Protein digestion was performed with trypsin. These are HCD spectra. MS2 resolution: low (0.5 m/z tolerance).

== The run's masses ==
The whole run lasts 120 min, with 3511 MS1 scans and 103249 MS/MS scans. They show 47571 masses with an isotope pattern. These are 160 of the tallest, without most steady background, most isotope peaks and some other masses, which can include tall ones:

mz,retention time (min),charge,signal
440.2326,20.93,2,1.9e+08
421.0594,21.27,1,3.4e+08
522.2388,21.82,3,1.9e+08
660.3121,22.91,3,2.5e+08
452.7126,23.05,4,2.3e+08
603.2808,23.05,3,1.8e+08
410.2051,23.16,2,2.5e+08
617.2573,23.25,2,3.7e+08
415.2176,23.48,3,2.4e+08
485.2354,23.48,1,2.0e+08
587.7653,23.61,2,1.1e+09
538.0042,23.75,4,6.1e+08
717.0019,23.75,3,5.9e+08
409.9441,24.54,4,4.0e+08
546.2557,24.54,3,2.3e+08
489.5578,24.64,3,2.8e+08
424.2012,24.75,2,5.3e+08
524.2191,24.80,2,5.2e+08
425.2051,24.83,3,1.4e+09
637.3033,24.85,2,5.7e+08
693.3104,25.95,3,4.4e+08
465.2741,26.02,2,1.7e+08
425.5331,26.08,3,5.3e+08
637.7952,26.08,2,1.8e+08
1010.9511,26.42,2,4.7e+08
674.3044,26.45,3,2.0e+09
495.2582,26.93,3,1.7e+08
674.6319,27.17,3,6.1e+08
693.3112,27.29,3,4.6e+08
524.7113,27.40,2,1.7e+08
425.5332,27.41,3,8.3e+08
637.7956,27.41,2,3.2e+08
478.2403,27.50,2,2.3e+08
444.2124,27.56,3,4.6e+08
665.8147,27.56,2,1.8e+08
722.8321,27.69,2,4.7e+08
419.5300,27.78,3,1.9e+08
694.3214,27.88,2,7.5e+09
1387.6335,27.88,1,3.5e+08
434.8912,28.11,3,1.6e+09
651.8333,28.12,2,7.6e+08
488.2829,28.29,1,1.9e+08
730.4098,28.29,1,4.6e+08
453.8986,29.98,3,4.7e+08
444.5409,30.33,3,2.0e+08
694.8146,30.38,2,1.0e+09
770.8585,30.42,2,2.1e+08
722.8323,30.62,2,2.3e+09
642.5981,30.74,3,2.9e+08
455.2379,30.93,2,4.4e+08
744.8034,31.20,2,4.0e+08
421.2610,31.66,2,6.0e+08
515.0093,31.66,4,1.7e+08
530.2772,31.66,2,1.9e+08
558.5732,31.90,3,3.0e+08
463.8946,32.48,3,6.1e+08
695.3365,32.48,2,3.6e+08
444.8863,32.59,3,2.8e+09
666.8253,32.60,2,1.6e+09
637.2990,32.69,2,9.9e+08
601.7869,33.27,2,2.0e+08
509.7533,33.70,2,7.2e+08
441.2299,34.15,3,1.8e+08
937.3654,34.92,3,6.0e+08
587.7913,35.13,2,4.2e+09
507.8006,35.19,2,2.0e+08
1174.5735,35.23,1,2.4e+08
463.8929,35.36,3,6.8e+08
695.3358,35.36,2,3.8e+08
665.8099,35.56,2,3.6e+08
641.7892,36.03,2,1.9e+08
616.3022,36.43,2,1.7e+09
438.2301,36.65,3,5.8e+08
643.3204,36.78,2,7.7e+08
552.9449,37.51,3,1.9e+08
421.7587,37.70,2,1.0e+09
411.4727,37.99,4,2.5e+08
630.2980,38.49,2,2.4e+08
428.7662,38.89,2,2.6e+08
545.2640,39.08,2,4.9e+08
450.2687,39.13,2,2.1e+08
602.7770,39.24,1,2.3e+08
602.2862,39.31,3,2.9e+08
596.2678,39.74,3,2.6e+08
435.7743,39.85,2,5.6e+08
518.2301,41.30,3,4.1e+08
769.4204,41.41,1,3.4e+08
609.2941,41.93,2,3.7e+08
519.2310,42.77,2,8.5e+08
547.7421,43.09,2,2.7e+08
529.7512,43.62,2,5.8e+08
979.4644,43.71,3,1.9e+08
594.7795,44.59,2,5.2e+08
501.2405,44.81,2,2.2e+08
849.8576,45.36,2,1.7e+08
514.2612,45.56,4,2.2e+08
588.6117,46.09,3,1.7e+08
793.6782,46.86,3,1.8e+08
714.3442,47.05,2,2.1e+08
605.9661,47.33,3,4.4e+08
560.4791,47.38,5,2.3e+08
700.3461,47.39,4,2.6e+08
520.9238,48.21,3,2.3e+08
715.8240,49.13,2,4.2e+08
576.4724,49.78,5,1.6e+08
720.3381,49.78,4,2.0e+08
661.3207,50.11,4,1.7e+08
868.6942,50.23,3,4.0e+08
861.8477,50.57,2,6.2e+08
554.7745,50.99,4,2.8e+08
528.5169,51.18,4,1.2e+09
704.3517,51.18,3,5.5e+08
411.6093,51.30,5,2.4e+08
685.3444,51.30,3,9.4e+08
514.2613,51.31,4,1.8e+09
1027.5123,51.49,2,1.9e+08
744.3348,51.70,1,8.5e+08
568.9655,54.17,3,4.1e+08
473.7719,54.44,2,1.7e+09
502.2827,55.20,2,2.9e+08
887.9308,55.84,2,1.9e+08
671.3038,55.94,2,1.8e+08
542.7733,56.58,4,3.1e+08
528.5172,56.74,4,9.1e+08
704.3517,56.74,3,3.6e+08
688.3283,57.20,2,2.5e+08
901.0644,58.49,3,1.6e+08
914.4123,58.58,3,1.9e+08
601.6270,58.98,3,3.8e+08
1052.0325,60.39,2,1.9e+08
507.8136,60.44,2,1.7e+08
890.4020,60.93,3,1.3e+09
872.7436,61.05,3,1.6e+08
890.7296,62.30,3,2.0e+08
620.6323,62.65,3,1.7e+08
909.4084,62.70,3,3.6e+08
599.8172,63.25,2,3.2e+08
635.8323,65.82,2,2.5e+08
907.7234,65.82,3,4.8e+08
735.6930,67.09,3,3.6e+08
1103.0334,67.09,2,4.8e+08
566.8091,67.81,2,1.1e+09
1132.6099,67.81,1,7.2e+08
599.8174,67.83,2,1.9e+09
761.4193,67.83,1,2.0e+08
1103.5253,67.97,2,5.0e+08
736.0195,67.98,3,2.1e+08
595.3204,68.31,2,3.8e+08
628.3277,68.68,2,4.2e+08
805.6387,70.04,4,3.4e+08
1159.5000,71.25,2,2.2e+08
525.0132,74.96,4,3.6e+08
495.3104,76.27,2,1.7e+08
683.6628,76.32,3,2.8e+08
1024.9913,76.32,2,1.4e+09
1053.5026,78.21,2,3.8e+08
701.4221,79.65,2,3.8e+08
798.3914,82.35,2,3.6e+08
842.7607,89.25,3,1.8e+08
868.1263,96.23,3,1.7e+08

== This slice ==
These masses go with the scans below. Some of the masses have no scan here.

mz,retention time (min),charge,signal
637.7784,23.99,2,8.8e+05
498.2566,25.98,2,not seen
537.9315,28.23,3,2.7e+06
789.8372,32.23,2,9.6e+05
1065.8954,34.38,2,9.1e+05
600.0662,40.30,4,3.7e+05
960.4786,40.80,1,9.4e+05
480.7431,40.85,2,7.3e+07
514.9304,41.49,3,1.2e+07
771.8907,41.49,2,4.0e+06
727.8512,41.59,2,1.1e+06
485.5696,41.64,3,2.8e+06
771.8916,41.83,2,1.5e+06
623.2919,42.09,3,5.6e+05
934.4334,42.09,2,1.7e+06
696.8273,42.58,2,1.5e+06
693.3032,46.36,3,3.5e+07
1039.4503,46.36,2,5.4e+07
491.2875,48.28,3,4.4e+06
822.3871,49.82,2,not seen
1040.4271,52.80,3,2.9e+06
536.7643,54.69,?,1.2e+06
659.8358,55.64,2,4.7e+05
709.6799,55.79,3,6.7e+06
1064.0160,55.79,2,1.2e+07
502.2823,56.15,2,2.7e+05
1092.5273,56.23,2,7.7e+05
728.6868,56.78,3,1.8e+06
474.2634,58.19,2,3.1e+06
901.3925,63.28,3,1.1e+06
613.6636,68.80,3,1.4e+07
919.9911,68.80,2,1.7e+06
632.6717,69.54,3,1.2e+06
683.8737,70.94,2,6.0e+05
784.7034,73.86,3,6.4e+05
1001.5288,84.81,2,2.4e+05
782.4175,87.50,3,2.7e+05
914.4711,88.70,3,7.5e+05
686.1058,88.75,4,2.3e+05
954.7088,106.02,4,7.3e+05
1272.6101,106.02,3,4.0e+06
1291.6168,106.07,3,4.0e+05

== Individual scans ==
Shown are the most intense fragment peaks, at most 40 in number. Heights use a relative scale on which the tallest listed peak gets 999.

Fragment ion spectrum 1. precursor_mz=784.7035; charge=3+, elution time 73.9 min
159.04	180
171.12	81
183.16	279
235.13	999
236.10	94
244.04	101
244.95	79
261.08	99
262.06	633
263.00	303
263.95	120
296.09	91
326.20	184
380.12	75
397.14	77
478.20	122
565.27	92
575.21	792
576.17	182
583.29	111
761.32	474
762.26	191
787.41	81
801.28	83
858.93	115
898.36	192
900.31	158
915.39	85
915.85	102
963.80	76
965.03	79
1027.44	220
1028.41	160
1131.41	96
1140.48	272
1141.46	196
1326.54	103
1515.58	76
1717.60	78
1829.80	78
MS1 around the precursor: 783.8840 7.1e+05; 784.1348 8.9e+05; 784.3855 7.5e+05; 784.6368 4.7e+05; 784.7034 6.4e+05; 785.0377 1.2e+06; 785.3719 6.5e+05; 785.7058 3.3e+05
Peak assignments: 262.06 [y2 +SR]; 478.20 [y4 +TD]; 575.21 [y5 +P]; 761.32 [y6 +W]; 898.36 [y7 +H]; 1027.44 [y8 +E]; 1140.48 [y9 +I]; 1326.54 [y10 +W]; 801.28 [y13^2 +SST]; 858.93 [y14^2 +D]; 1829.80 [y15 +L]; 915.85 [y15^2]; 963.80 [y16^2 +P]; 244.04 [y2-H2O]; 787.41 [b13-H2O^2]; 235.13 [a2]; 159.04 [immonium W]; 576.17 [y5 M+1]; 762.26 [y6 M+1]; 1028.41 [y8 M+1]; 1141.46 [y9 M+1]
Proposed sequence: YVYPLDSSTWIEHWPTDSR - firm, 99%

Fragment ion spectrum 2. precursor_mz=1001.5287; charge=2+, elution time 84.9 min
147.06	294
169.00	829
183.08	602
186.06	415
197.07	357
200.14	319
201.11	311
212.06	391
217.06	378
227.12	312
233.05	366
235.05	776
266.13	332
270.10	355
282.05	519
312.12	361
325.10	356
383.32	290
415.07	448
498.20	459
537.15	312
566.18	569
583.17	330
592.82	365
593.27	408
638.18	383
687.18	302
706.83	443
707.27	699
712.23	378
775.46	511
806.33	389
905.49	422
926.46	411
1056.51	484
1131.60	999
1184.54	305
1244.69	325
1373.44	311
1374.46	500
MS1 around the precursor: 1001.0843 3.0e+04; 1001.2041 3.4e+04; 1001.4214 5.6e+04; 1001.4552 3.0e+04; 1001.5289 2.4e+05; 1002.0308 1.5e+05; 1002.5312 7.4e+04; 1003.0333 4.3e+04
Peak assignments: 235.05 [y2 +SE]; 169.00 [b2 +AP]; 282.05 [b3 +L]; 806.33 [b8]; 1056.51 [b10 +LH]; 1184.54 [b11 +Q]; 592.82 [b11^2]; 706.83 [b13^2 +VE]
Proposed sequence: APLPNLEALHQVEIELSE - good, 90%

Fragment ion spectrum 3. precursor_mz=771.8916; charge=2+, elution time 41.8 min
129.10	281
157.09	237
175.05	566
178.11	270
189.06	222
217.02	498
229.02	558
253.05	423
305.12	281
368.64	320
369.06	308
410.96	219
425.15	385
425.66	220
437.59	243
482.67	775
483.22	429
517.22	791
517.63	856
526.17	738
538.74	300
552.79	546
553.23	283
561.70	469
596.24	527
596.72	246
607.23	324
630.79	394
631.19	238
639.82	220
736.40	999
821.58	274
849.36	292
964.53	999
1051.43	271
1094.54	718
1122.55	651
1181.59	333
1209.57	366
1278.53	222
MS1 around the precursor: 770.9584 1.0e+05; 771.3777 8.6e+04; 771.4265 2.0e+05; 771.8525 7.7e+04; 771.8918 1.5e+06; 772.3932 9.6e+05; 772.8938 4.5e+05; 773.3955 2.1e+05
Peak assignments: 607.23 [b5]; 736.40 [b6 +E]; 849.36 [b7 +L]; 964.53 [b8 +D]; 1051.43 [b9 +S]; 1122.55 [b10 +A]; 1209.57 [b11 +S]; 253.05 [b2-NH3]; 1278.53 [b12-H2O]; 639.82 [b12-H2O^2]
Proposed sequence: IRISHELDSASSEV - firm, 99%

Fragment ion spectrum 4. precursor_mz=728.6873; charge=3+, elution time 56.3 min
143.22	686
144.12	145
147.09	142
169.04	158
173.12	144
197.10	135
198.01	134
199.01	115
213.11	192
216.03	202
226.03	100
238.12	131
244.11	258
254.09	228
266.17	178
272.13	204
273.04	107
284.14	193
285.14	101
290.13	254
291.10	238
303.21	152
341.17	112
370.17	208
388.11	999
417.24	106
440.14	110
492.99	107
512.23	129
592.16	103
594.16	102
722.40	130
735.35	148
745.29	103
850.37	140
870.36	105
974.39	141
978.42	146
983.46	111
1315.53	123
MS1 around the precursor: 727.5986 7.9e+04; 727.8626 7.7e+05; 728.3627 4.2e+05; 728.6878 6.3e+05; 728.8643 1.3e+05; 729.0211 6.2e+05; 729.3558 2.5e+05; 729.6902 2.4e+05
Peak assignments: 147.09 [y1 +K]; 291.10 [y3 +GS]; 388.11 [y4 +P]; 735.35 [y7 +FTV]; 850.37 [y8 +D]; 978.42 [y9 +Q]; 272.13 [b2 +(+57.02)-IT]; 722.40 [b6]; 216.03 [y2-H2O]; 370.17 [y4-H2O]; 254.09 [b2-H2O]; 417.24 [b3-H2O]; 143.22 [a1]; 244.11 [a2 or y5^2]
Proposed sequence: (+57.02)-ITYGETGGSSPVQDFTVPGSK - tentative, 40% / other - tentative, 60%

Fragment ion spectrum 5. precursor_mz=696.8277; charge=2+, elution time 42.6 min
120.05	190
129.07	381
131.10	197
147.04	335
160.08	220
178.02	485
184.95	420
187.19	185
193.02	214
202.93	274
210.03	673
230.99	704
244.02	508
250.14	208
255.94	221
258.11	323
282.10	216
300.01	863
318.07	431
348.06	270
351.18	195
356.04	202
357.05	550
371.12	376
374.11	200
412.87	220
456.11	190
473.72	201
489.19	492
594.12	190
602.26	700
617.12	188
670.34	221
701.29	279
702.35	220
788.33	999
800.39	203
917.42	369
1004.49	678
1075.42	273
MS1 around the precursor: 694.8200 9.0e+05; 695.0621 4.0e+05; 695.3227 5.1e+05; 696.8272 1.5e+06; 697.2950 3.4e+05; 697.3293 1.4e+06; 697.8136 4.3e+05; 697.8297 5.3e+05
Peak assignments: 147.04 [y1 +K]; 374.11 [y3 +QV]; 489.19 [y4 +D]; 602.26 [y5 +L]; 701.29 [y6 +V]; 351.18 [y6^2]; 788.33 [y7 +S]; 917.42 [y8 +E]; 1004.49 [y9 +S]; 1075.42 [y10 +A]; 230.99 [b2 +DD]; 318.07 [b3 +S]; 129.07 [y1-H2O]; 300.01 [b3-H2O]; 371.12 [b4-H2O]; 202.93 [a2]
Proposed sequence: DDSASESVLDQVK - firm, 99%

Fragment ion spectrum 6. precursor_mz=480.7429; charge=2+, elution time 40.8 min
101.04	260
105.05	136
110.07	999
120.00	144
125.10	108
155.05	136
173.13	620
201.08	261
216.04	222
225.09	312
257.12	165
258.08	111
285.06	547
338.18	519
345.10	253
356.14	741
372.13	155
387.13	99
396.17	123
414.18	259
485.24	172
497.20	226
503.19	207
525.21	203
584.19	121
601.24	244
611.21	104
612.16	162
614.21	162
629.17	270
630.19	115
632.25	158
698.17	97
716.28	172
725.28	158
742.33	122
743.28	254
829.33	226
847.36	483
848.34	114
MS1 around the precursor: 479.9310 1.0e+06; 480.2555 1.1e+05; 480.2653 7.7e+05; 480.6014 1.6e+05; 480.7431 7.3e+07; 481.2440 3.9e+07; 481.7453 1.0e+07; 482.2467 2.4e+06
Peak assignments: 356.14 [y3 +HSL]; 503.19 [y4 +F]; 632.25 [y5 +E]; 847.36 [y7 +SQ]; 201.08 [b2 +LS]; 742.33 [b6]; 829.33 [b7 +S]; 338.18 [y3-H2O]; 485.24 [y4-H2O]; 614.21 [y5-H2O]; 743.28 [y6-NH3]; 725.28 [b6-NH3]; 173.13 [a2]; 110.07 [immonium H]; 120.00 [immonium F]; 848.34 [y7 M+1]
Proposed sequence: LSQEFHSL - firm, 99%

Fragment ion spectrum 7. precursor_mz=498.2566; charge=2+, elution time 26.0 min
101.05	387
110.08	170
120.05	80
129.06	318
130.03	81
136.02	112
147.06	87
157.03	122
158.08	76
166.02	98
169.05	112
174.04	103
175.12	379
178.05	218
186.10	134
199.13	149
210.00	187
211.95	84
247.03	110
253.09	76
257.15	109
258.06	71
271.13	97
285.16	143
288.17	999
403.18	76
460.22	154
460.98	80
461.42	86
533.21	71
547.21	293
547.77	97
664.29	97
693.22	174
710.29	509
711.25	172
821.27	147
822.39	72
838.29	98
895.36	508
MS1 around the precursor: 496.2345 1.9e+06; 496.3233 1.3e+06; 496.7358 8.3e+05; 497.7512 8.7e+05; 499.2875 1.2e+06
Peak assignments: 175.12 [y1 +R]; 288.17 [y2 +L]; 403.18 [y3 +D]; 460.22 [y4 +G]; 547.21 [y5 +S]; 710.29 [y6 +Y]; 838.29 [y7 +Q]; 895.36 [y8 +G]; 157.03 [b2 +VG]; 285.16 [b3 +Q]; 271.13 [y2-NH3]; 129.06 [a2]; 257.15 [a3]; 136.02 [immonium Y]; 711.25 [y6 M+1]
Proposed sequence: VGQYSGDLR at M+1 - good, 90%

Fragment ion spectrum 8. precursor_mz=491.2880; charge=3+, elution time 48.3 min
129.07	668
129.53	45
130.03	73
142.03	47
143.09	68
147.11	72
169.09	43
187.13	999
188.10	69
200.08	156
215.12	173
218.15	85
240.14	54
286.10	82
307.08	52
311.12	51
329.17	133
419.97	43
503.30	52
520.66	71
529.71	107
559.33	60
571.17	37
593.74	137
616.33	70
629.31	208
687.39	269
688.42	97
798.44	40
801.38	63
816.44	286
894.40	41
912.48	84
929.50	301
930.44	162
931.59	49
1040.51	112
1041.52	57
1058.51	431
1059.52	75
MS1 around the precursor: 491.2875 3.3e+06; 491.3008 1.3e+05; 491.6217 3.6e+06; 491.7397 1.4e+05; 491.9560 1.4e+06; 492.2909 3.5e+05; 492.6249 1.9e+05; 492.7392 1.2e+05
Peak assignments: 147.11 [y1 +K]; 218.15 [y2 +A]; 503.30 [y4 +RE]; 616.33 [y5 +L]; 687.39 [y6 +A]; 816.44 [y7 +E]; 929.50 [y8 +L]; 1058.51 [y9 +E]; 529.71 [y9^2]; 593.74 [y10^2 +K]; 629.31 [y11^2 +A]; 215.12 [b2 +TL]; 286.10 [b3 +A]; 129.07 [y1-H2O]; 200.08 [y2-H2O]; 798.44 [y7-H2O]; 912.48 [y8-NH3]; 1040.51 [y9-H2O]; 187.13 [a2]; 329.17 [y3-H2O or b6^2]; 688.42 [y6 M+1]; 930.44 [y8 M+1]; 1059.52 [y9 M+1]
Proposed sequence: TLAKELEALREAK - firm, 99%

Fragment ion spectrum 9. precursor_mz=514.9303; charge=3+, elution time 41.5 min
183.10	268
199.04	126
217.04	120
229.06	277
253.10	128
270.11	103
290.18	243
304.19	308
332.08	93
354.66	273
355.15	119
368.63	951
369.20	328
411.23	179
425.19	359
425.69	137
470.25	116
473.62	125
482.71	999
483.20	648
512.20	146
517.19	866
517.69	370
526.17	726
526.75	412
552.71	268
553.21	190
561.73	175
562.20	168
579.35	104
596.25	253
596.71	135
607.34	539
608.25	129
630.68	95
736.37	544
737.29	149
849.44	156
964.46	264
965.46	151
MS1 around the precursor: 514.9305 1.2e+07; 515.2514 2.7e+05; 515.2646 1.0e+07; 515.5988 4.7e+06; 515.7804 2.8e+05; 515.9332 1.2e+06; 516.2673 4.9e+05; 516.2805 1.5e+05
Same neutral mass as scan 3, in a different charge state and at about the same time. Shared peaks include that scan's b5, b6, b7 and b8.
Peak assignments: 270.11 [b2 +IR]; 470.25 [b4 +IS]; 607.34 [b5 +H]; 304.19 [b5^2]; 736.37 [b6 +E]; 368.63 [b6^2]; 849.44 [b7 +L]; 425.19 [b7^2]; 964.46 [b8 +D]; 482.71 [b8^2]; 526.17 [b9^2 +S]; 561.73 [b10^2 +A]; 229.06 [y2-H2O]; 253.10 [b2-NH3]; 517.19 [b9-H2O^2]; 552.71 [b10-H2O^2]; 596.25 [b11-H2O^2]; 355.15 [a3]; 579.35 [y6 or a5]; 608.25 [b5 M+1]; 737.29 [b6 M+1]; 965.46 [b8 M+1]
Proposed sequence: IRISHELDSASSEV - firm, 99%

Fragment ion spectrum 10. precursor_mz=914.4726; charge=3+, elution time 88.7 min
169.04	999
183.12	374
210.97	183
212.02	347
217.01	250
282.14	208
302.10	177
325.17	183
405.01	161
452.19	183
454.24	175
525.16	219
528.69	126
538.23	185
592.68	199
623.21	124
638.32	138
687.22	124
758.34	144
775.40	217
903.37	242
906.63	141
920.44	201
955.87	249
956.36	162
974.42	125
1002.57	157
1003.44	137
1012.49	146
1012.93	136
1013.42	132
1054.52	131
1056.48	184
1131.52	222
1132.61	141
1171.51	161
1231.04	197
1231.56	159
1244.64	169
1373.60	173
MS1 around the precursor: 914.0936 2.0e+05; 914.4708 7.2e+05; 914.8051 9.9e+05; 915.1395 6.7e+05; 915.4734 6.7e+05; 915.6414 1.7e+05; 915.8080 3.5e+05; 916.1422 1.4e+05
Against scan 2, the neutral mass is about 739.35 Da heavier. Recurring here: scan 2's b2, b3, b10 and b11^2. Shifted by that mass: scan 2's y2 to 974.42 (y9 here).
Peak assignments: 758.34 [y7]; 974.42 [y9 +SE]; 1231.04 [y22^2]; 169.04 [b2 +AP]; 282.14 [b3 +L]; 1056.48 [b10]; 528.69 [b10^2]; 592.68 [b11^2 +Q]; 217.01 [y2-H2O]; 956.36 [y9-H2O]
Proposed sequence: APLPNLEALHQVEIELSEHALTTDT - good, 90%

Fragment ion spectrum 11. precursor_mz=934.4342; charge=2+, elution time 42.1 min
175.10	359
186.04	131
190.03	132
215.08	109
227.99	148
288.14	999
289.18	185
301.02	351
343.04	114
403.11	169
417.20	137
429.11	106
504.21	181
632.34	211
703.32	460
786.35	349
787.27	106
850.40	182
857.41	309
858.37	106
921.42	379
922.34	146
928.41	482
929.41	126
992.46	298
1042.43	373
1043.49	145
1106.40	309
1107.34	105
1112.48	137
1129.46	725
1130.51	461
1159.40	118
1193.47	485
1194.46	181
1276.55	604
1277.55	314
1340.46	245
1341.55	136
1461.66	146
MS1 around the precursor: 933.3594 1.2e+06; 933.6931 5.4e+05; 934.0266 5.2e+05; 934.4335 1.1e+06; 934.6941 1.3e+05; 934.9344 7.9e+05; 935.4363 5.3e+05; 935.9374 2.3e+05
Peak assignments: 175.10 [y1 +R]; 288.14 [y2 +I]; 403.11 [y3 +D]; 504.21 [y4 +T]; 632.34 [y5 +Q]; 703.32 [y6 +A]; 850.40 [y7 +M(+15.99)]; 921.42 [y8 +A]; 992.46 [y9 +A]; 1106.40 [y10 +N]; 1193.47 [y11 +S]; 1340.46 [y12 +F]; 227.99 [b3 +GAV]; 343.04 [b4 +D]; 922.34 [y8 M+1]; 1107.34 [y10 M+1]; 1194.46 [y11 M+1]; 1341.55 [y12 M+1]
Proposed sequence: GAVDGQFSNAAM(+15.99)AQTDIR - firm, 99%

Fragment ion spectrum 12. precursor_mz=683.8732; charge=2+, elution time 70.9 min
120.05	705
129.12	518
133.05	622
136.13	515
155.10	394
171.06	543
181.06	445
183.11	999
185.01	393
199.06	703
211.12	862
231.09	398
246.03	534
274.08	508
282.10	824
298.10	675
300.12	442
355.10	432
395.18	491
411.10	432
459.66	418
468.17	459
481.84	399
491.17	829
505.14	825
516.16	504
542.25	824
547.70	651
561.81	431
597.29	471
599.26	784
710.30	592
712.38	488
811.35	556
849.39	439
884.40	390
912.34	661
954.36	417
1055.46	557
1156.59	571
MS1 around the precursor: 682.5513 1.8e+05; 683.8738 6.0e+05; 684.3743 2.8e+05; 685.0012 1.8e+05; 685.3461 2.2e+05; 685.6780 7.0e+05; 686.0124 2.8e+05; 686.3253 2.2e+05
Peak assignments: 542.25 [y4]; 599.26 [y5 +G]; 712.38 [y6 +L]; 954.36 [y8 +LE]; 1055.46 [y9 +T]; 1156.59 [y10 +T]; 211.12 [b2 +LP]; 395.18 [b4-H2O]; 183.11 [a2]
Proposed sequence: LPTTLELGHC(+57.02)II - firm, 99%

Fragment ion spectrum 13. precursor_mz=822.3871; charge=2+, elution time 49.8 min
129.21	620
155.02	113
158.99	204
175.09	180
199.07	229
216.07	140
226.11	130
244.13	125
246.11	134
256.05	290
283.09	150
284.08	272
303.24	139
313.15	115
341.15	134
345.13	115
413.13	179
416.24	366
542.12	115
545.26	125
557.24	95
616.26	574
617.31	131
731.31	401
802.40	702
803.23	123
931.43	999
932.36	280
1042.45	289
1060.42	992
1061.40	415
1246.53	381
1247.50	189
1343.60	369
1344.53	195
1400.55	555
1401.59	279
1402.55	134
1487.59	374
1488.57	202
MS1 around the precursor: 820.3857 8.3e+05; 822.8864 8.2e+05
Peak assignments: 175.09 [y1 +R]; 246.11 [y2 +A]; 345.13 [y3 +V]; 416.24 [y4 +A]; 545.26 [y5 +E]; 616.26 [y6 +A]; 731.31 [y7 +D]; 802.40 [y8 +A]; 931.43 [y9 +E]; 1060.42 [y10 +E]; 1246.53 [y11 +W]; 1343.60 [y12 +P]; 1400.55 [y13 +G]; 1487.59 [y14 +S]; 244.13 [b2 +(+57.02)-VS]; 1042.45 [y10-H2O]; 226.11 [b2-H2O]; 283.09 [b3-H2O]; 284.08 [b3-NH3]; 129.21 [a1]; 216.07 [a2]; 158.99 [immonium W]; 617.31 [y6 M+1]; 803.23 [y8 M+1]; 932.36 [y9 M+1]; 1061.40 [y10 M+1]; 1247.50 [y11 M+1]; 1344.53 [y12 M+1]; 1401.59 [y13 M+1]; 1488.57 [y14 M+1]
Proposed sequence: (+57.02)-VSGPWEEADAEAVAR - good, 85% / other - speculative, 15%

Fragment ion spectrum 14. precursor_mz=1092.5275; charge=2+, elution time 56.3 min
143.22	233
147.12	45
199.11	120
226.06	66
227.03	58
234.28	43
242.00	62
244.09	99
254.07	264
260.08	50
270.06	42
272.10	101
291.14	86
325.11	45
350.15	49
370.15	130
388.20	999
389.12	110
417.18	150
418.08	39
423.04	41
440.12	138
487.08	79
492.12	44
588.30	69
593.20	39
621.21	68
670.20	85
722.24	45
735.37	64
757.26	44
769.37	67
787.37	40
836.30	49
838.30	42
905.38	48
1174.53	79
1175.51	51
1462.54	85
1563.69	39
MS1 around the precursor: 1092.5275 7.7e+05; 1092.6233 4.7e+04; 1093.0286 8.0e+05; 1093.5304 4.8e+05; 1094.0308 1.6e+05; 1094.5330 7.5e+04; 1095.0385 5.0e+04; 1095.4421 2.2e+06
Peak assignments: 147.12 [y1 +K]; 234.28 [y2 +S]; 291.14 [y3 +G]; 388.20 [y4 +P]; 588.30 [y6 +TV]; 735.37 [y7 +F]; 1174.53 [y11]; 1462.54 [y15]; 1563.69 [y16 +T]; 272.10 [b2 +(+57.02)-IT]; 492.12 [b4 +YG]; 621.21 [b5 +E]; 722.24 [b6 +T]; 836.30 [b8 +GG]; 370.15 [y4-H2O]; 254.07 [b2-H2O]; 417.18 [b3-H2O]; 905.38 [b9-H2O]; 143.22 [a1]; 244.09 [a2]; 593.20 [a5]; 389.12 [y4 M+1]; 418.08 [b3-H2O M+1]; 1175.51 [y11 M+1]
Proposed sequence: (+57.02)-ITYGETGGSSPVQDFTVPGSK - fair, 75% / other - speculative, 25%

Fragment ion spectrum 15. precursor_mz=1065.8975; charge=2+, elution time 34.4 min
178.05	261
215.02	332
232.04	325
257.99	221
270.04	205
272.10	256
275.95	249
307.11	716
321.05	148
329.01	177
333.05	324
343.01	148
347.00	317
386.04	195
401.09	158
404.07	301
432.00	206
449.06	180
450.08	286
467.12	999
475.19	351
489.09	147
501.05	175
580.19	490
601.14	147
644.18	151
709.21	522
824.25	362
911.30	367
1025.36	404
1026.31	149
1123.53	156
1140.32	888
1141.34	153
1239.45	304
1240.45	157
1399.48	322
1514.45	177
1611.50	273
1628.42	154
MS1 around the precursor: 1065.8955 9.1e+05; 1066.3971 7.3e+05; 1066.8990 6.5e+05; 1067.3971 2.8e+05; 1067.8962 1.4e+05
Peak assignments: 307.11 [y2 +C(+57.02)K]; 467.12 [y3 +C(+57.02)]; 580.19 [y4 +L]; 709.21 [y5 +E]; 824.25 [y6 +D]; 911.30 [y7 +S]; 1025.36 [y8 +N]; 1140.32 [y9 +D]; 1239.45 [y10 +V]; 1399.48 [y11 +C(+57.02)]; 1514.45 [y12 +D]; 1628.42 [y13 +N]; 232.04 [b2 +AC(+57.02)]; 347.00 [b3 +D]; 404.07 [b4 +G]; 449.06 [y3-H2O]; 450.08 [y3-NH3]; 1611.50 [y13-NH3]; 329.01 [b3-H2O]; 386.04 [b4-H2O]; 475.19 [a5]; 1026.31 [y8 M+1]; 1141.34 [y9 M+1]; 1240.45 [y10 M+1]
Proposed sequence: AC(+57.02)DGVNDC(+57.02)VDNSDELC(+57.02)C(+57.02)K - firm, 99%

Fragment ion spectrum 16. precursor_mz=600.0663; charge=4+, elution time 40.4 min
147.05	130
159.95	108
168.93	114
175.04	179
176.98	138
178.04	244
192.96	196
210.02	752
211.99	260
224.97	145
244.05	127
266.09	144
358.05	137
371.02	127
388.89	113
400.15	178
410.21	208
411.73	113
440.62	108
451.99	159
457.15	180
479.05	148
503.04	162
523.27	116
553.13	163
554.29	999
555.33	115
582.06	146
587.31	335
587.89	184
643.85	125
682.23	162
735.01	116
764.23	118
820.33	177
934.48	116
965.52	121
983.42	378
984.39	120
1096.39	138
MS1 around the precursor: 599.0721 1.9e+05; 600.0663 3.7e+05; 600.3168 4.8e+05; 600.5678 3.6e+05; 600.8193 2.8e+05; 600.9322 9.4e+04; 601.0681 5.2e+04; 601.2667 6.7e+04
Peak assignments: 175.04 [y1 +R]; 400.15 [y4 +PGA]; 457.15 [y5 +G]; 554.29 [y6 +P]; 682.23 [y7 +K]; 410.21 [y8^2 +H]; 934.48 [y9 +D]; 587.31 [y12^2 +PAA]; 244.05 [b3 +SGV]; 983.42 [b10]; 1096.39 [b11 +L]; 555.33 [y6 M+1]; 984.39 [b10 M+1]
Proposed sequence: SGVLFHSSPALQPAADHKPGPGAR - firm, 99%

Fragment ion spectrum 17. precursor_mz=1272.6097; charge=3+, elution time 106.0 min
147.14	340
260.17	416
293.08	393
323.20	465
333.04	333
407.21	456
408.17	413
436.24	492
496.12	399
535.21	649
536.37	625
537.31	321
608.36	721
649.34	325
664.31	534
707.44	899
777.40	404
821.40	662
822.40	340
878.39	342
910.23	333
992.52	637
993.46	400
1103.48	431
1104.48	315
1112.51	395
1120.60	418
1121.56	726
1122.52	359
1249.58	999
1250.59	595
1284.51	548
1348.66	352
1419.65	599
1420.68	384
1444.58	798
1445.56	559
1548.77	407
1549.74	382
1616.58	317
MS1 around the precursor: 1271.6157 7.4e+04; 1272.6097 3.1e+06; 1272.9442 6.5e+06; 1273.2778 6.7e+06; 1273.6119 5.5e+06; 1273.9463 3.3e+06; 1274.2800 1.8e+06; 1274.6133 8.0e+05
Peak assignments: 147.14 [y1 +K]; 260.17 [y2 +L]; 407.21 [y3 +F]; 664.31 [y5 +QE]; 777.40 [y6 +L]; 992.52 [y8 +NT]; 1120.60 [y9 +Q]; 1249.58 [y10 +E]; 1348.66 [y11 +V]; 1419.65 [y12 +A]; 1548.77 [y13 +E]; 608.36 [b6]; 707.44 [b7 +V]; 821.40 [b8 +N]; 1121.56 [b11 +GDQ]; 1444.58 [b13 +YC(+57.02)]; 1616.58 [b15 +GD]; 878.39 [b9 or y7]; 1103.48 [b11-H2O or y9-NH3]; 1284.51 [b12 or b23^2]; 822.40 [b8 M+1]; 1122.52 [b11 M+1]; 1250.59 [y10 M+1]; 1420.68 [y12 M+1]; 1445.56 [b13 M+1]; 1549.74 [y13 M+1]
Proposed sequence: ATPPQIVNGDQYC(+57.02)GDYELFVEAVEQNTLQEFLK - firm, 99%

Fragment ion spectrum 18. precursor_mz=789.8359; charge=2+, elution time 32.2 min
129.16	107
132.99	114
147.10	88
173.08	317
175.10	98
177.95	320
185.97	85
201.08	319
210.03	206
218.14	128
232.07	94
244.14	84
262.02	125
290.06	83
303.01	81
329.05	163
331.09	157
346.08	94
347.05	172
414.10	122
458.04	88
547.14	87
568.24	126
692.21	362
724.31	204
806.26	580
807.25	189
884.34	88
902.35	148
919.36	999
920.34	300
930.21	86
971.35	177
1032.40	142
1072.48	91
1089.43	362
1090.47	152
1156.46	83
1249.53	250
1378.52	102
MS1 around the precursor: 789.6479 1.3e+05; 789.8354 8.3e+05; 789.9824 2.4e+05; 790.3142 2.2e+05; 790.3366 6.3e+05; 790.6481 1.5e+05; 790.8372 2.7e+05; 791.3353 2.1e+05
Peak assignments: 175.10 [y1 +R]; 232.07 [y2 +G]; 346.08 [y3 +N]; 692.21 [y6 +GC(+57.02)E]; 806.26 [y7 +N]; 919.36 [y8 +L]; 1032.40 [y9 +I]; 1089.43 [y10 +G]; 1249.53 [y11 +C(+57.02)]; 1378.52 [y12 +E]; 201.08 [b2 +AE]; 547.14 [b5 +EC(+57.02)G]; 329.05 [y3-NH3]; 902.35 [y8-NH3]; 1072.48 [y10-NH3]; 173.08 [a2]; 807.25 [y7 M+1]; 920.34 [y8 M+1]; 1090.47 [y10 M+1]
Proposed sequence: AEEC(+57.02)GILNGC(+57.02)ENGR - firm, 99%

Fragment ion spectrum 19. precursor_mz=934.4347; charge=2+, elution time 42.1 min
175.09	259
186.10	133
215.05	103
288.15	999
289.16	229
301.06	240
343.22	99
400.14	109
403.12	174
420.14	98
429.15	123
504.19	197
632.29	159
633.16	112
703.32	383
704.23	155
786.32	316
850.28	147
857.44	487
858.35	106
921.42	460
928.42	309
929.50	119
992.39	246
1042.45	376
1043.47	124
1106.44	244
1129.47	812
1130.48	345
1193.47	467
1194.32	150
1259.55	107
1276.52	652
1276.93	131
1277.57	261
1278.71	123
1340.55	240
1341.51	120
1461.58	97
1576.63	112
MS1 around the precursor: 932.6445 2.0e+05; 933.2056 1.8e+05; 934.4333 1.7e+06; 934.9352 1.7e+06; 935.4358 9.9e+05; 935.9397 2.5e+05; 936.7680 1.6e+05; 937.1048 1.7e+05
The same precursor as scan 11 and at about the same time. Shared peaks include scan 11's y5, y6, y7, y8, y9, y10, y11 and y12.
Peak assignments: 175.09 [y1 +R]; 288.15 [y2 +I]; 403.12 [y3 +D]; 504.19 [y4 +T]; 632.29 [y5 +Q]; 703.32 [y6 +A]; 850.28 [y7 +M(+15.99)]; 921.42 [y8 +A]; 992.39 [y9 +A]; 1106.44 [y10 +N]; 1193.47 [y11 +S]; 1340.55 [y12 +F]; 343.22 [b4]; 400.14 [b5 +G]; 704.23 [y6 M+1]; 1194.32 [y11 M+1]; 1341.51 [y12 M+1]
Proposed sequence: GAVDGQFSNAAM(+15.99)AQTDIR - firm, 99%

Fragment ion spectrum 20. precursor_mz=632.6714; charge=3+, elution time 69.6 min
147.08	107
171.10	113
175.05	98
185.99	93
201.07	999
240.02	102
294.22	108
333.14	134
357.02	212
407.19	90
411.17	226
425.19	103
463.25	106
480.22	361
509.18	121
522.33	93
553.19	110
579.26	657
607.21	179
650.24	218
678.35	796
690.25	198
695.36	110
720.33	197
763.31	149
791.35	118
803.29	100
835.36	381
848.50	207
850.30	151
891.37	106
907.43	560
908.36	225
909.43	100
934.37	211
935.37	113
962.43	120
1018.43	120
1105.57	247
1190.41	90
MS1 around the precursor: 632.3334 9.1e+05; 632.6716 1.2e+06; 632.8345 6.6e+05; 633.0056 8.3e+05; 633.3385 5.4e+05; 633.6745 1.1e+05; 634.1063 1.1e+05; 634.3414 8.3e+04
Peak assignments: 175.05 [y1 +R]; 333.14 [y3 +GT]; 480.22 [y4 +F]; 579.26 [y5 +V]; 678.35 [y6 +V]; 791.35 [y7 +I]; 848.50 [y8 +G]; 425.19 [y8^2]; 962.43 [y9 +N]; 695.36 [y13^2]; 411.17 [b3 +SEH(+57.02)]; 607.21 [b5 +PV]; 720.33 [b6 +I]; 835.36 [b7 +D]; 934.37 [b8 +V]; 1105.57 [b10 +NG]; 553.19 [b10^2]; 463.25 [y4-NH3]; 522.33 [y10-H2O^2]; 935.37 [b8 M+1]
Proposed sequence: SEH(+57.02)PVIDVNGIVVFGTR - speculative, 35% / (+57.02)-SEHPVIDVNGIVVFGTR - speculative, 25% / SE(+57.02)HPVIDVNGIVVFGTR - speculative, 10% / other - speculative, 30%
The doubt is over which residue is modified.

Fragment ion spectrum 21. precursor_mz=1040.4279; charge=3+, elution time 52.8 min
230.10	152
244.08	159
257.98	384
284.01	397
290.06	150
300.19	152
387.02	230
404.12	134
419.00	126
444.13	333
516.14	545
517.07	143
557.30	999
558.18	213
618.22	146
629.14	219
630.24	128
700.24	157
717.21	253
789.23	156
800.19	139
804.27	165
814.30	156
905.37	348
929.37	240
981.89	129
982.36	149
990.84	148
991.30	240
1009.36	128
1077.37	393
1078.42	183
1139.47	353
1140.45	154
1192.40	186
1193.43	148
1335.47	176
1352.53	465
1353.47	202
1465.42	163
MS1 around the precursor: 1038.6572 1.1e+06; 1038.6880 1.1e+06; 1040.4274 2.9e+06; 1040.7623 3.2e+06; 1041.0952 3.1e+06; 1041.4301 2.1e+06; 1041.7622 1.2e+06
Peak assignments: 557.30 [y5]; 717.21 [y6 +C(+57.02)]; 804.27 [y7 +S]; 905.37 [y8 +T]; 1077.37 [y10 +GD]; 1192.40 [y11 +D]; 1352.53 [y12 +C(+57.02)]; 1465.42 [y13 +L]; 991.30 [y17^2]; 300.19 [b3 +ELG]; 814.30 [b8]; 929.37 [b9 +D]; 1139.47 [b11 +PL]; 700.24 [y6-NH3]; 1335.47 [y12-NH3]; 981.89 [y17-H2O^2]; 1009.36 [b10-NH3]; 618.22 [a6]; 789.23 [y14-NH3^2 or y14-H2O^2]; 558.18 [y5 M+1]; 1078.42 [y10 M+1]; 1140.45 [b11 M+1]; 1193.43 [y11 M+1]; 1353.47 [y12 M+1]
Proposed sequence: ELGGEC(+57.02)PADPLPC(+57.02)EELC(+57.02)DGDTSC(+57.02)PQGQK - good, 90%

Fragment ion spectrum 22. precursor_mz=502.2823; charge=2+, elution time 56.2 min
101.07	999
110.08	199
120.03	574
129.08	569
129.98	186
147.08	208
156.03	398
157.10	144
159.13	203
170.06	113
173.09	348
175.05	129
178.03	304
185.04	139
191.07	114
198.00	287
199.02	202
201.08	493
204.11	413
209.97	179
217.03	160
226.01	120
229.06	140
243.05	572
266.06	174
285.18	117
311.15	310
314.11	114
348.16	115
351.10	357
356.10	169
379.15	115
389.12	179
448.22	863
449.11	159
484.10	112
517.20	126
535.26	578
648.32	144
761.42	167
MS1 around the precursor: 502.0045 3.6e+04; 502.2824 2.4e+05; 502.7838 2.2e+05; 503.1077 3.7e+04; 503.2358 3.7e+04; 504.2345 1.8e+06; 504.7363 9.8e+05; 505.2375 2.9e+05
Peak assignments: 147.08 [y1 +K]; 204.11 [y2 +G]; 351.10 [y3 +F]; 448.22 [y4 +P]; 535.26 [y5 +S]; 648.32 [y6 +L]; 761.42 [y7 +L]; 129.08 [b1 +(+57.02)-A]; 243.05 [b2 +N]; 356.10 [b3 +L]; 226.01 [b2-NH3]; 101.07 [a1]; 120.03 [immonium F]; 449.11 [y4 M+1]
Proposed sequence: (+57.02)-ANLLSPFGK - tentative, 55% / other - tentative, 45%

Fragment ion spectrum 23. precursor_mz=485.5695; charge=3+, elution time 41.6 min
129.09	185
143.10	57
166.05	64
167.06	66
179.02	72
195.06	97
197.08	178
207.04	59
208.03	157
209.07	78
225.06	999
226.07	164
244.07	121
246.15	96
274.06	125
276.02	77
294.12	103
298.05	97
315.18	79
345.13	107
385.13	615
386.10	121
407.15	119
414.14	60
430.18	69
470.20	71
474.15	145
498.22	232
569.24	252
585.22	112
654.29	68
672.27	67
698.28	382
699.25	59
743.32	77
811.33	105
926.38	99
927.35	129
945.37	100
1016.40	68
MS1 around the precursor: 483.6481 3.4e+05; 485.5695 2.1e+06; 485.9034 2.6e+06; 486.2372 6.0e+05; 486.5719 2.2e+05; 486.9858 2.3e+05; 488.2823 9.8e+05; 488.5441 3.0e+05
Peak assignments: 225.06 [b2 +SH]; 385.13 [b3 +C(+57.02)]; 498.22 [b4 +I]; 569.24 [b5 +A]; 698.28 [b6 +E]; 811.33 [b7 +I]; 926.38 [b8 +D]; 585.22 [b10^2 +KD]; 207.04 [b2-H2O]; 208.03 [b2-NH3]; 197.08 [a2 or y2-H2O]; 386.10 [b3 M+1]; 699.25 [b6 M+1]
Proposed sequence: SHC(+57.02)IAEIDKDAVP - firm, 99%

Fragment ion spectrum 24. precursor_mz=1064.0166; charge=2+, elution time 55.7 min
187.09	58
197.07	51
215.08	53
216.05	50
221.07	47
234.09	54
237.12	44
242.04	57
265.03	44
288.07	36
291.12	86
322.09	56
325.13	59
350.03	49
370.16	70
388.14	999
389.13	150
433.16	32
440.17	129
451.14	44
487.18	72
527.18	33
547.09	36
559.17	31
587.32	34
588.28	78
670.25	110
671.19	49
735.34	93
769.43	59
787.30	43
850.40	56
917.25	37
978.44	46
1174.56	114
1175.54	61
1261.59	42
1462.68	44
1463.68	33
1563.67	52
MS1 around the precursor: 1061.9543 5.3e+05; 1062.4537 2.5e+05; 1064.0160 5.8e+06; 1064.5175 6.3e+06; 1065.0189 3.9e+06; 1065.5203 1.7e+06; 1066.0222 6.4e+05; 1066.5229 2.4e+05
Peak assignments: 234.09 [y2 +SK]; 291.12 [y3 +G]; 388.14 [y4 +P]; 487.18 [y5 +V]; 588.28 [y6 +T]; 735.34 [y7 +F]; 850.40 [y8 +D]; 978.44 [y9 +Q]; 1174.56 [y11 +PV]; 1261.59 [y12 +S]; 1462.68 [y15 +GGS]; 1563.67 [y16 +T]; 215.08 [b2 +IT]; 370.16 [y4-H2O]; 197.07 [b2-H2O]; 187.09 [a2]; 350.03 [a3]; 389.13 [y4 M+1]; 1175.54 [y11 M+1]; 1463.68 [y15 M+1]
Proposed sequence: ITYGETGGSSPVQDFTVPGSK - firm, 99%

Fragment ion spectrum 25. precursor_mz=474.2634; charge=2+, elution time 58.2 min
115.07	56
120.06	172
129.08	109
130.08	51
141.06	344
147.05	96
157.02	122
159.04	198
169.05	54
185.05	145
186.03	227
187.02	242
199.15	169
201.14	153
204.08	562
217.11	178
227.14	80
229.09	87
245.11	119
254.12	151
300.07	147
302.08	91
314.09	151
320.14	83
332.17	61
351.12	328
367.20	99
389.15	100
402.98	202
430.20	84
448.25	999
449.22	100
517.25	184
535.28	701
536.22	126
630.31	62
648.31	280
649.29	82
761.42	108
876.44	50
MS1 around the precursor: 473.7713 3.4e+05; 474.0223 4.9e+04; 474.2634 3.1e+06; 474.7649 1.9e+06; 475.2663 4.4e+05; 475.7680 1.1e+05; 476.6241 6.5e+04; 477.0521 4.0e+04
Peak assignments: 147.05 [y1 +K]; 204.08 [y2 +G]; 351.12 [y3 +F]; 448.25 [y4 +P]; 535.28 [y5 +S]; 648.31 [y6 +L]; 761.42 [y7 +L]; 876.44 [y8 +N(+0.98)]; 187.02 [b2 +AN(+0.98)]; 300.07 [b3 +L]; 129.08 [y1-H2O]; 186.03 [y2-H2O]; 517.25 [y5-H2O]; 630.31 [y6-H2O]; 169.05 [b2-H2O]; 159.04 [a2]; 120.06 [immonium F]; 449.22 [y4 M+1]; 536.22 [y5 M+1]; 649.29 [y6 M+1]
Proposed sequence: AN(+0.98)LLSPFGK - firm, 99%

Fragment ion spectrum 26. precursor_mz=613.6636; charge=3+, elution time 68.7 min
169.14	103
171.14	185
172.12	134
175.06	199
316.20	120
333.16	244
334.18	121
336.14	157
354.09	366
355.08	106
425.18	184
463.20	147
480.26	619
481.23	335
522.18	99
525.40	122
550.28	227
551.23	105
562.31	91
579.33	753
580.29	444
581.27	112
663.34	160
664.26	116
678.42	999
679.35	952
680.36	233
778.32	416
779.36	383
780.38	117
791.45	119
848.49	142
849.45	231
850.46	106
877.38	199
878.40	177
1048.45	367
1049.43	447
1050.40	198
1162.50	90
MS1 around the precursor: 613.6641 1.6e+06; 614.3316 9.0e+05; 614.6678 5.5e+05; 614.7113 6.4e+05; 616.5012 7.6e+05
Peak assignments: 175.06 [y1 +R]; 333.16 [y3 +GT]; 480.26 [y4 +F]; 579.33 [y5 +V]; 678.42 [y6 +V]; 791.45 [y7 +I]; 848.49 [y8 +G]; 425.18 [y8^2]; 354.09 [b3 +SEH]; 550.28 [b5 +PV]; 663.34 [b6 +I]; 778.32 [b7 +D]; 877.38 [b8 +V]; 1048.45 [b10 +NG]; 316.20 [y3-NH3]; 463.20 [y4-NH3]; 562.31 [y5-NH3]; 336.14 [b3-H2O]; 355.08 [b3 M+1]; 551.23 [b5 M+1]
Proposed sequence: SEHPVIDVNGIVVFGTR - firm, 99%

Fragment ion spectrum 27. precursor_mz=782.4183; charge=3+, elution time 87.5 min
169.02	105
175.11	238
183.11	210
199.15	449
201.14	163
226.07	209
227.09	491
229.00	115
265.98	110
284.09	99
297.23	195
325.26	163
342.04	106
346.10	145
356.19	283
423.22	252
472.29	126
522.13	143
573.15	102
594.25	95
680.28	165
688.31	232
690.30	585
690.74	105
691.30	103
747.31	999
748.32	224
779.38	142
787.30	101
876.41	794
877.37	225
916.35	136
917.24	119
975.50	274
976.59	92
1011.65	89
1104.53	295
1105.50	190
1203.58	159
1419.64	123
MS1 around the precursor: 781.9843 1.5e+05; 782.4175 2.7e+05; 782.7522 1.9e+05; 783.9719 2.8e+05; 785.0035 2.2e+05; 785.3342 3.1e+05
Peak assignments: 175.11 [y1 +R]; 423.22 [y3 +TF]; 522.13 [y4 +V]; 297.23 [y5^2 +A]; 690.30 [y6 +P]; 346.10 [y6^2]; 747.31 [y7 +G]; 876.41 [y8 +E]; 975.50 [y9 +V]; 1104.53 [y10 +E]; 1203.58 [y11 +V]; 1419.64 [y13 +TD]; 227.09 [b2 +LL]; 356.19 [b3 +E]; 680.28 [b7]; 779.38 [b8 +V]; 199.15 [a2]; 748.32 [y7 M+1]; 877.37 [y8 M+1]; 976.59 [y9 M+1]; 1105.50 [y10 M+1]
Proposed sequence: LLEVPAGVFTDVEVEGPAVTFR - firm, 99%

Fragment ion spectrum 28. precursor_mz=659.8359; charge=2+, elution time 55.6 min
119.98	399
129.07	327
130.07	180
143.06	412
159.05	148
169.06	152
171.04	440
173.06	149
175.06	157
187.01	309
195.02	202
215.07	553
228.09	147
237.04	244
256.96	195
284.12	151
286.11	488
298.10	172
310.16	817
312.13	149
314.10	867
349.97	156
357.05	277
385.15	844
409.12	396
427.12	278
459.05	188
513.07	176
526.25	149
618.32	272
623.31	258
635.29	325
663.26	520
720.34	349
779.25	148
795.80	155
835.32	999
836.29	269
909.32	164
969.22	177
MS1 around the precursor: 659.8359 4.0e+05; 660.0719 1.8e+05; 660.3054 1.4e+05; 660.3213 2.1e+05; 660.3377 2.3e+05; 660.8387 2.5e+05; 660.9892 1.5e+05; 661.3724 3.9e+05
Peak assignments: 173.06 [y2 +GP]; 310.16 [y3 +H]; 409.12 [y4 +V]; 623.31 [y6 +VD]; 312.13 [y6^2]; 835.32 [y8 +PD]; 215.07 [b2 +VD]; 314.10 [b3 +V]; 385.15 [b4 +A]; 187.01 [a2]; 286.11 [a3]; 836.29 [y8 M+1]
Proposed sequence: VDVAVPDVDVHGP - firm, 99%

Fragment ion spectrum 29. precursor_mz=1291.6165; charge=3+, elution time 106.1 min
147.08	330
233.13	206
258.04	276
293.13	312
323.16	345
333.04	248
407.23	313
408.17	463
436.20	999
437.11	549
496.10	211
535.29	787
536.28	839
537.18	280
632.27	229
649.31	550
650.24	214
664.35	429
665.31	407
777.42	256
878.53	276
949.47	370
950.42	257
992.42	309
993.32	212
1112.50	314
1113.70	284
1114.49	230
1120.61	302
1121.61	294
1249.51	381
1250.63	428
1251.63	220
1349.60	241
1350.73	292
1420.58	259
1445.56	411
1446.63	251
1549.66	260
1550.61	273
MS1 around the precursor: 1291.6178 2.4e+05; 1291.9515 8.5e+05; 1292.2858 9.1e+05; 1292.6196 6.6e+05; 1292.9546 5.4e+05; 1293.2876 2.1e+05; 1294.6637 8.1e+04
Peak assignments: nothing assigned
Proposed sequence: unassigned

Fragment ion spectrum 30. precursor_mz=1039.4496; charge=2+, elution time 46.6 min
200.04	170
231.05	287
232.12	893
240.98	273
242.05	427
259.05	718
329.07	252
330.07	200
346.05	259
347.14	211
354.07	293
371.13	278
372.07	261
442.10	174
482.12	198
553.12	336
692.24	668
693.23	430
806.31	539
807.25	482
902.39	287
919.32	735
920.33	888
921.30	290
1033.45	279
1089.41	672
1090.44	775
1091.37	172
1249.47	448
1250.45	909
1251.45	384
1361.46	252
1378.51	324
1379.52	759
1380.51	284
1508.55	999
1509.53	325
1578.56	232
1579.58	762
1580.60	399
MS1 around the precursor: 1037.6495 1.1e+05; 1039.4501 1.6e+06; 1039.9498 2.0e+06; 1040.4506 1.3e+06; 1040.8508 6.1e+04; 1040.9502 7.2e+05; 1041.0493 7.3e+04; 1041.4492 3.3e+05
Against scan 18, the neutral mass is about 499.23 Da heavier. The peaks in common include that scan's y2, y3, y6, y7, y8, y10, y11 and y12.
Peak assignments: 232.12 [y2 +GR]; 346.05 [y3 +N]; 692.24 [y6 +GC(+57.02)E]; 806.31 [y7 +N]; 919.32 [y8 +L]; 1089.41 [y10 +GI]; 1249.47 [y11 +C(+57.02)]; 1378.51 [y12 +E]; 1578.56 [y14 +AE]; 259.05 [b2 +EE]; 329.07 [y3-NH3]; 902.39 [y8-NH3]; 1361.46 [y12-NH3]; 240.98 [b2-H2O]; 354.07 [b3-H2O]; 482.12 [b4-H2O]; 553.12 [b5-H2O]; 231.05 [a2]
Proposed sequence: EELQAEEC(+57.02)GILNGC(+57.02)ENGR - firm, 99%

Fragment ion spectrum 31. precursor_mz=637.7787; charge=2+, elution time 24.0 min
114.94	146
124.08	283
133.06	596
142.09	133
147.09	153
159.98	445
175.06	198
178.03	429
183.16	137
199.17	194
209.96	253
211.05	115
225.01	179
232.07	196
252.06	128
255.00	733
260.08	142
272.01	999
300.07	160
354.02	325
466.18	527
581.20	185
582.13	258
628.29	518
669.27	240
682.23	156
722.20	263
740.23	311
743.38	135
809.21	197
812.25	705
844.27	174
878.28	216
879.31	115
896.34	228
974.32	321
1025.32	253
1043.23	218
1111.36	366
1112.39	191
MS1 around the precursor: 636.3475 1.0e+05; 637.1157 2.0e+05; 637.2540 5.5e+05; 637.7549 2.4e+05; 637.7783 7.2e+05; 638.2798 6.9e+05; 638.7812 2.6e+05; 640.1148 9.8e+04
Peak assignments: 133.06 [y1 +N]; 232.07 [y2 +V]; 225.01 [b2 +SH]; 354.02 [b3 +E]; 582.13 [b5 +LD]; 669.27 [b6 +S]; 740.23 [b7 +A]; 1043.23 [b10 +SSE]; 114.94 [y1-H2O]; 722.20 [b7-H2O]; 809.21 [b8-H2O]; 896.34 [b9-H2O]; 1025.32 [b10-H2O]; 628.29 [parent-H2O^2]
Proposed sequence: SHELDSASSEVN - firm, 99%

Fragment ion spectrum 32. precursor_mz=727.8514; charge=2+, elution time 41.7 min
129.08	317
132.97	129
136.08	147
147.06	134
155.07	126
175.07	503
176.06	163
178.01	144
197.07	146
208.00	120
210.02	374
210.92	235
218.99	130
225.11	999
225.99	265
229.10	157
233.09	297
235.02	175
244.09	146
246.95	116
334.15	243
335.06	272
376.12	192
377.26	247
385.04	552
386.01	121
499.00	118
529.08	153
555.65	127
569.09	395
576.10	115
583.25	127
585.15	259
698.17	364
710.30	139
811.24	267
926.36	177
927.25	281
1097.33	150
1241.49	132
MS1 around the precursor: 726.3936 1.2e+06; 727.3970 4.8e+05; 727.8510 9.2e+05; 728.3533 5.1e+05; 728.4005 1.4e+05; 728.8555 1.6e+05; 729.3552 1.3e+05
The same neutral mass as scan 23, in a different charge state and at about the same time. Shared peaks include that scan's b2, b3, b5, b6, b7, b8 and b10^2.
Peak assignments: 529.08 [y5]; 225.11 [b2 +SH]; 385.04 [b3 +C(+57.02)]; 569.09 [b5 +IA]; 698.17 [b6 +E]; 811.24 [b7 +I]; 926.36 [b8 +D]; 585.15 [b10^2 +KD]; 197.07 [a2 or y2-H2O]; 386.01 [b3 M+1]
Proposed sequence: SHC(+57.02)IAEIDKDAVP - firm, 99%

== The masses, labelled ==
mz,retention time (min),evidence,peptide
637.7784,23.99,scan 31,SHELDSASSEVN
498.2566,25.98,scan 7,VGQYSGDLR at M+1
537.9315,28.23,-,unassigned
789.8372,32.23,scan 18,AEEC(+57.02)GILNGC(+57.02)ENGR
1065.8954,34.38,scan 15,AC(+57.02)DGVNDC(+57.02)VDNSDELC(+57.02)C(+57.02)K
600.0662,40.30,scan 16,SGVLFHSSPALQPAADHKPGPGAR
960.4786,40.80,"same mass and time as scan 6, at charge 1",LSQEFHSL
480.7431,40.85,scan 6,LSQEFHSL
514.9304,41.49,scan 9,IRISHELDSASSEV
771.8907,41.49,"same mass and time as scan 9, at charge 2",IRISHELDSASSEV
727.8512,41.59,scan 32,SHC(+57.02)IAEIDKDAVP
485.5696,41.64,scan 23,SHC(+57.02)IAEIDKDAVP
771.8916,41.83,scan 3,IRISHELDSASSEV
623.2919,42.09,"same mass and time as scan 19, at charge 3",GAVDGQFSNAAM(+15.99)AQTDIR
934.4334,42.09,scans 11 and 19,GAVDGQFSNAAM(+15.99)AQTDIR
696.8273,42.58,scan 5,DDSASESVLDQVK
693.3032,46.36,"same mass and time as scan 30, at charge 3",EELQAEEC(+57.02)GILNGC(+57.02)ENGR
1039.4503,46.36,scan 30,EELQAEEC(+57.02)GILNGC(+57.02)ENGR
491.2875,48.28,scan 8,TLAKELEALREAK
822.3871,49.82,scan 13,(+57.02)-VSGPWEEADAEAVAR
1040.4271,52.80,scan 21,ELGGEC(+57.02)PADPLPC(+57.02)EELC(+57.02)DGDTSC(+57.02)PQGQK
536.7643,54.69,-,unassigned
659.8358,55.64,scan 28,VDVAVPDVDVHGP
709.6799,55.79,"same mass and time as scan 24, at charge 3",ITYGETGGSSPVQDFTVPGSK
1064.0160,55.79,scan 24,ITYGETGGSSPVQDFTVPGSK
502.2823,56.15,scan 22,(+57.02)-ANLLSPFGK (uncertain)
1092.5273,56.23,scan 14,(+57.02)-ITYGETGGSSPVQDFTVPGSK (uncertain)
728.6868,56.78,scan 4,(+57.02)-ITYGETGGSSPVQDFTVPGSK (only a guess)
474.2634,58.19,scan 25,AN(+0.98)LLSPFGK
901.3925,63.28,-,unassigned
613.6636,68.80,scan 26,SEHPVIDVNGIVVFGTR
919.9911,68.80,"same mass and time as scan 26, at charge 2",SEHPVIDVNGIVVFGTR
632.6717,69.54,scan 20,SEH(+57.02)PVIDVNGIVVFGTR (only a guess)
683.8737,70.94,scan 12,LPTTLELGHC(+57.02)II
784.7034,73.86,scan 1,YVYPLDSSTWIEHWPTDSR
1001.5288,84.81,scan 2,APLPNLEALHQVEIELSE
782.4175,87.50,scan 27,LLEVPAGVFTDVEVEGPAVTFR
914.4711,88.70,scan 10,APLPNLEALHQVEIELSEHALTTDT
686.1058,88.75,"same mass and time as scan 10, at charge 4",APLPNLEALHQVEIELSEHALTTDT
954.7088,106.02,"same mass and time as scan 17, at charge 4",ATPPQIVNGDQYC(+57.02)GDYELFVEAVEQNTLQEFLK
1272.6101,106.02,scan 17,ATPPQIVNGDQYC(+57.02)GDYELFVEAVEQNTLQEFLK
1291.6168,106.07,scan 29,unassigned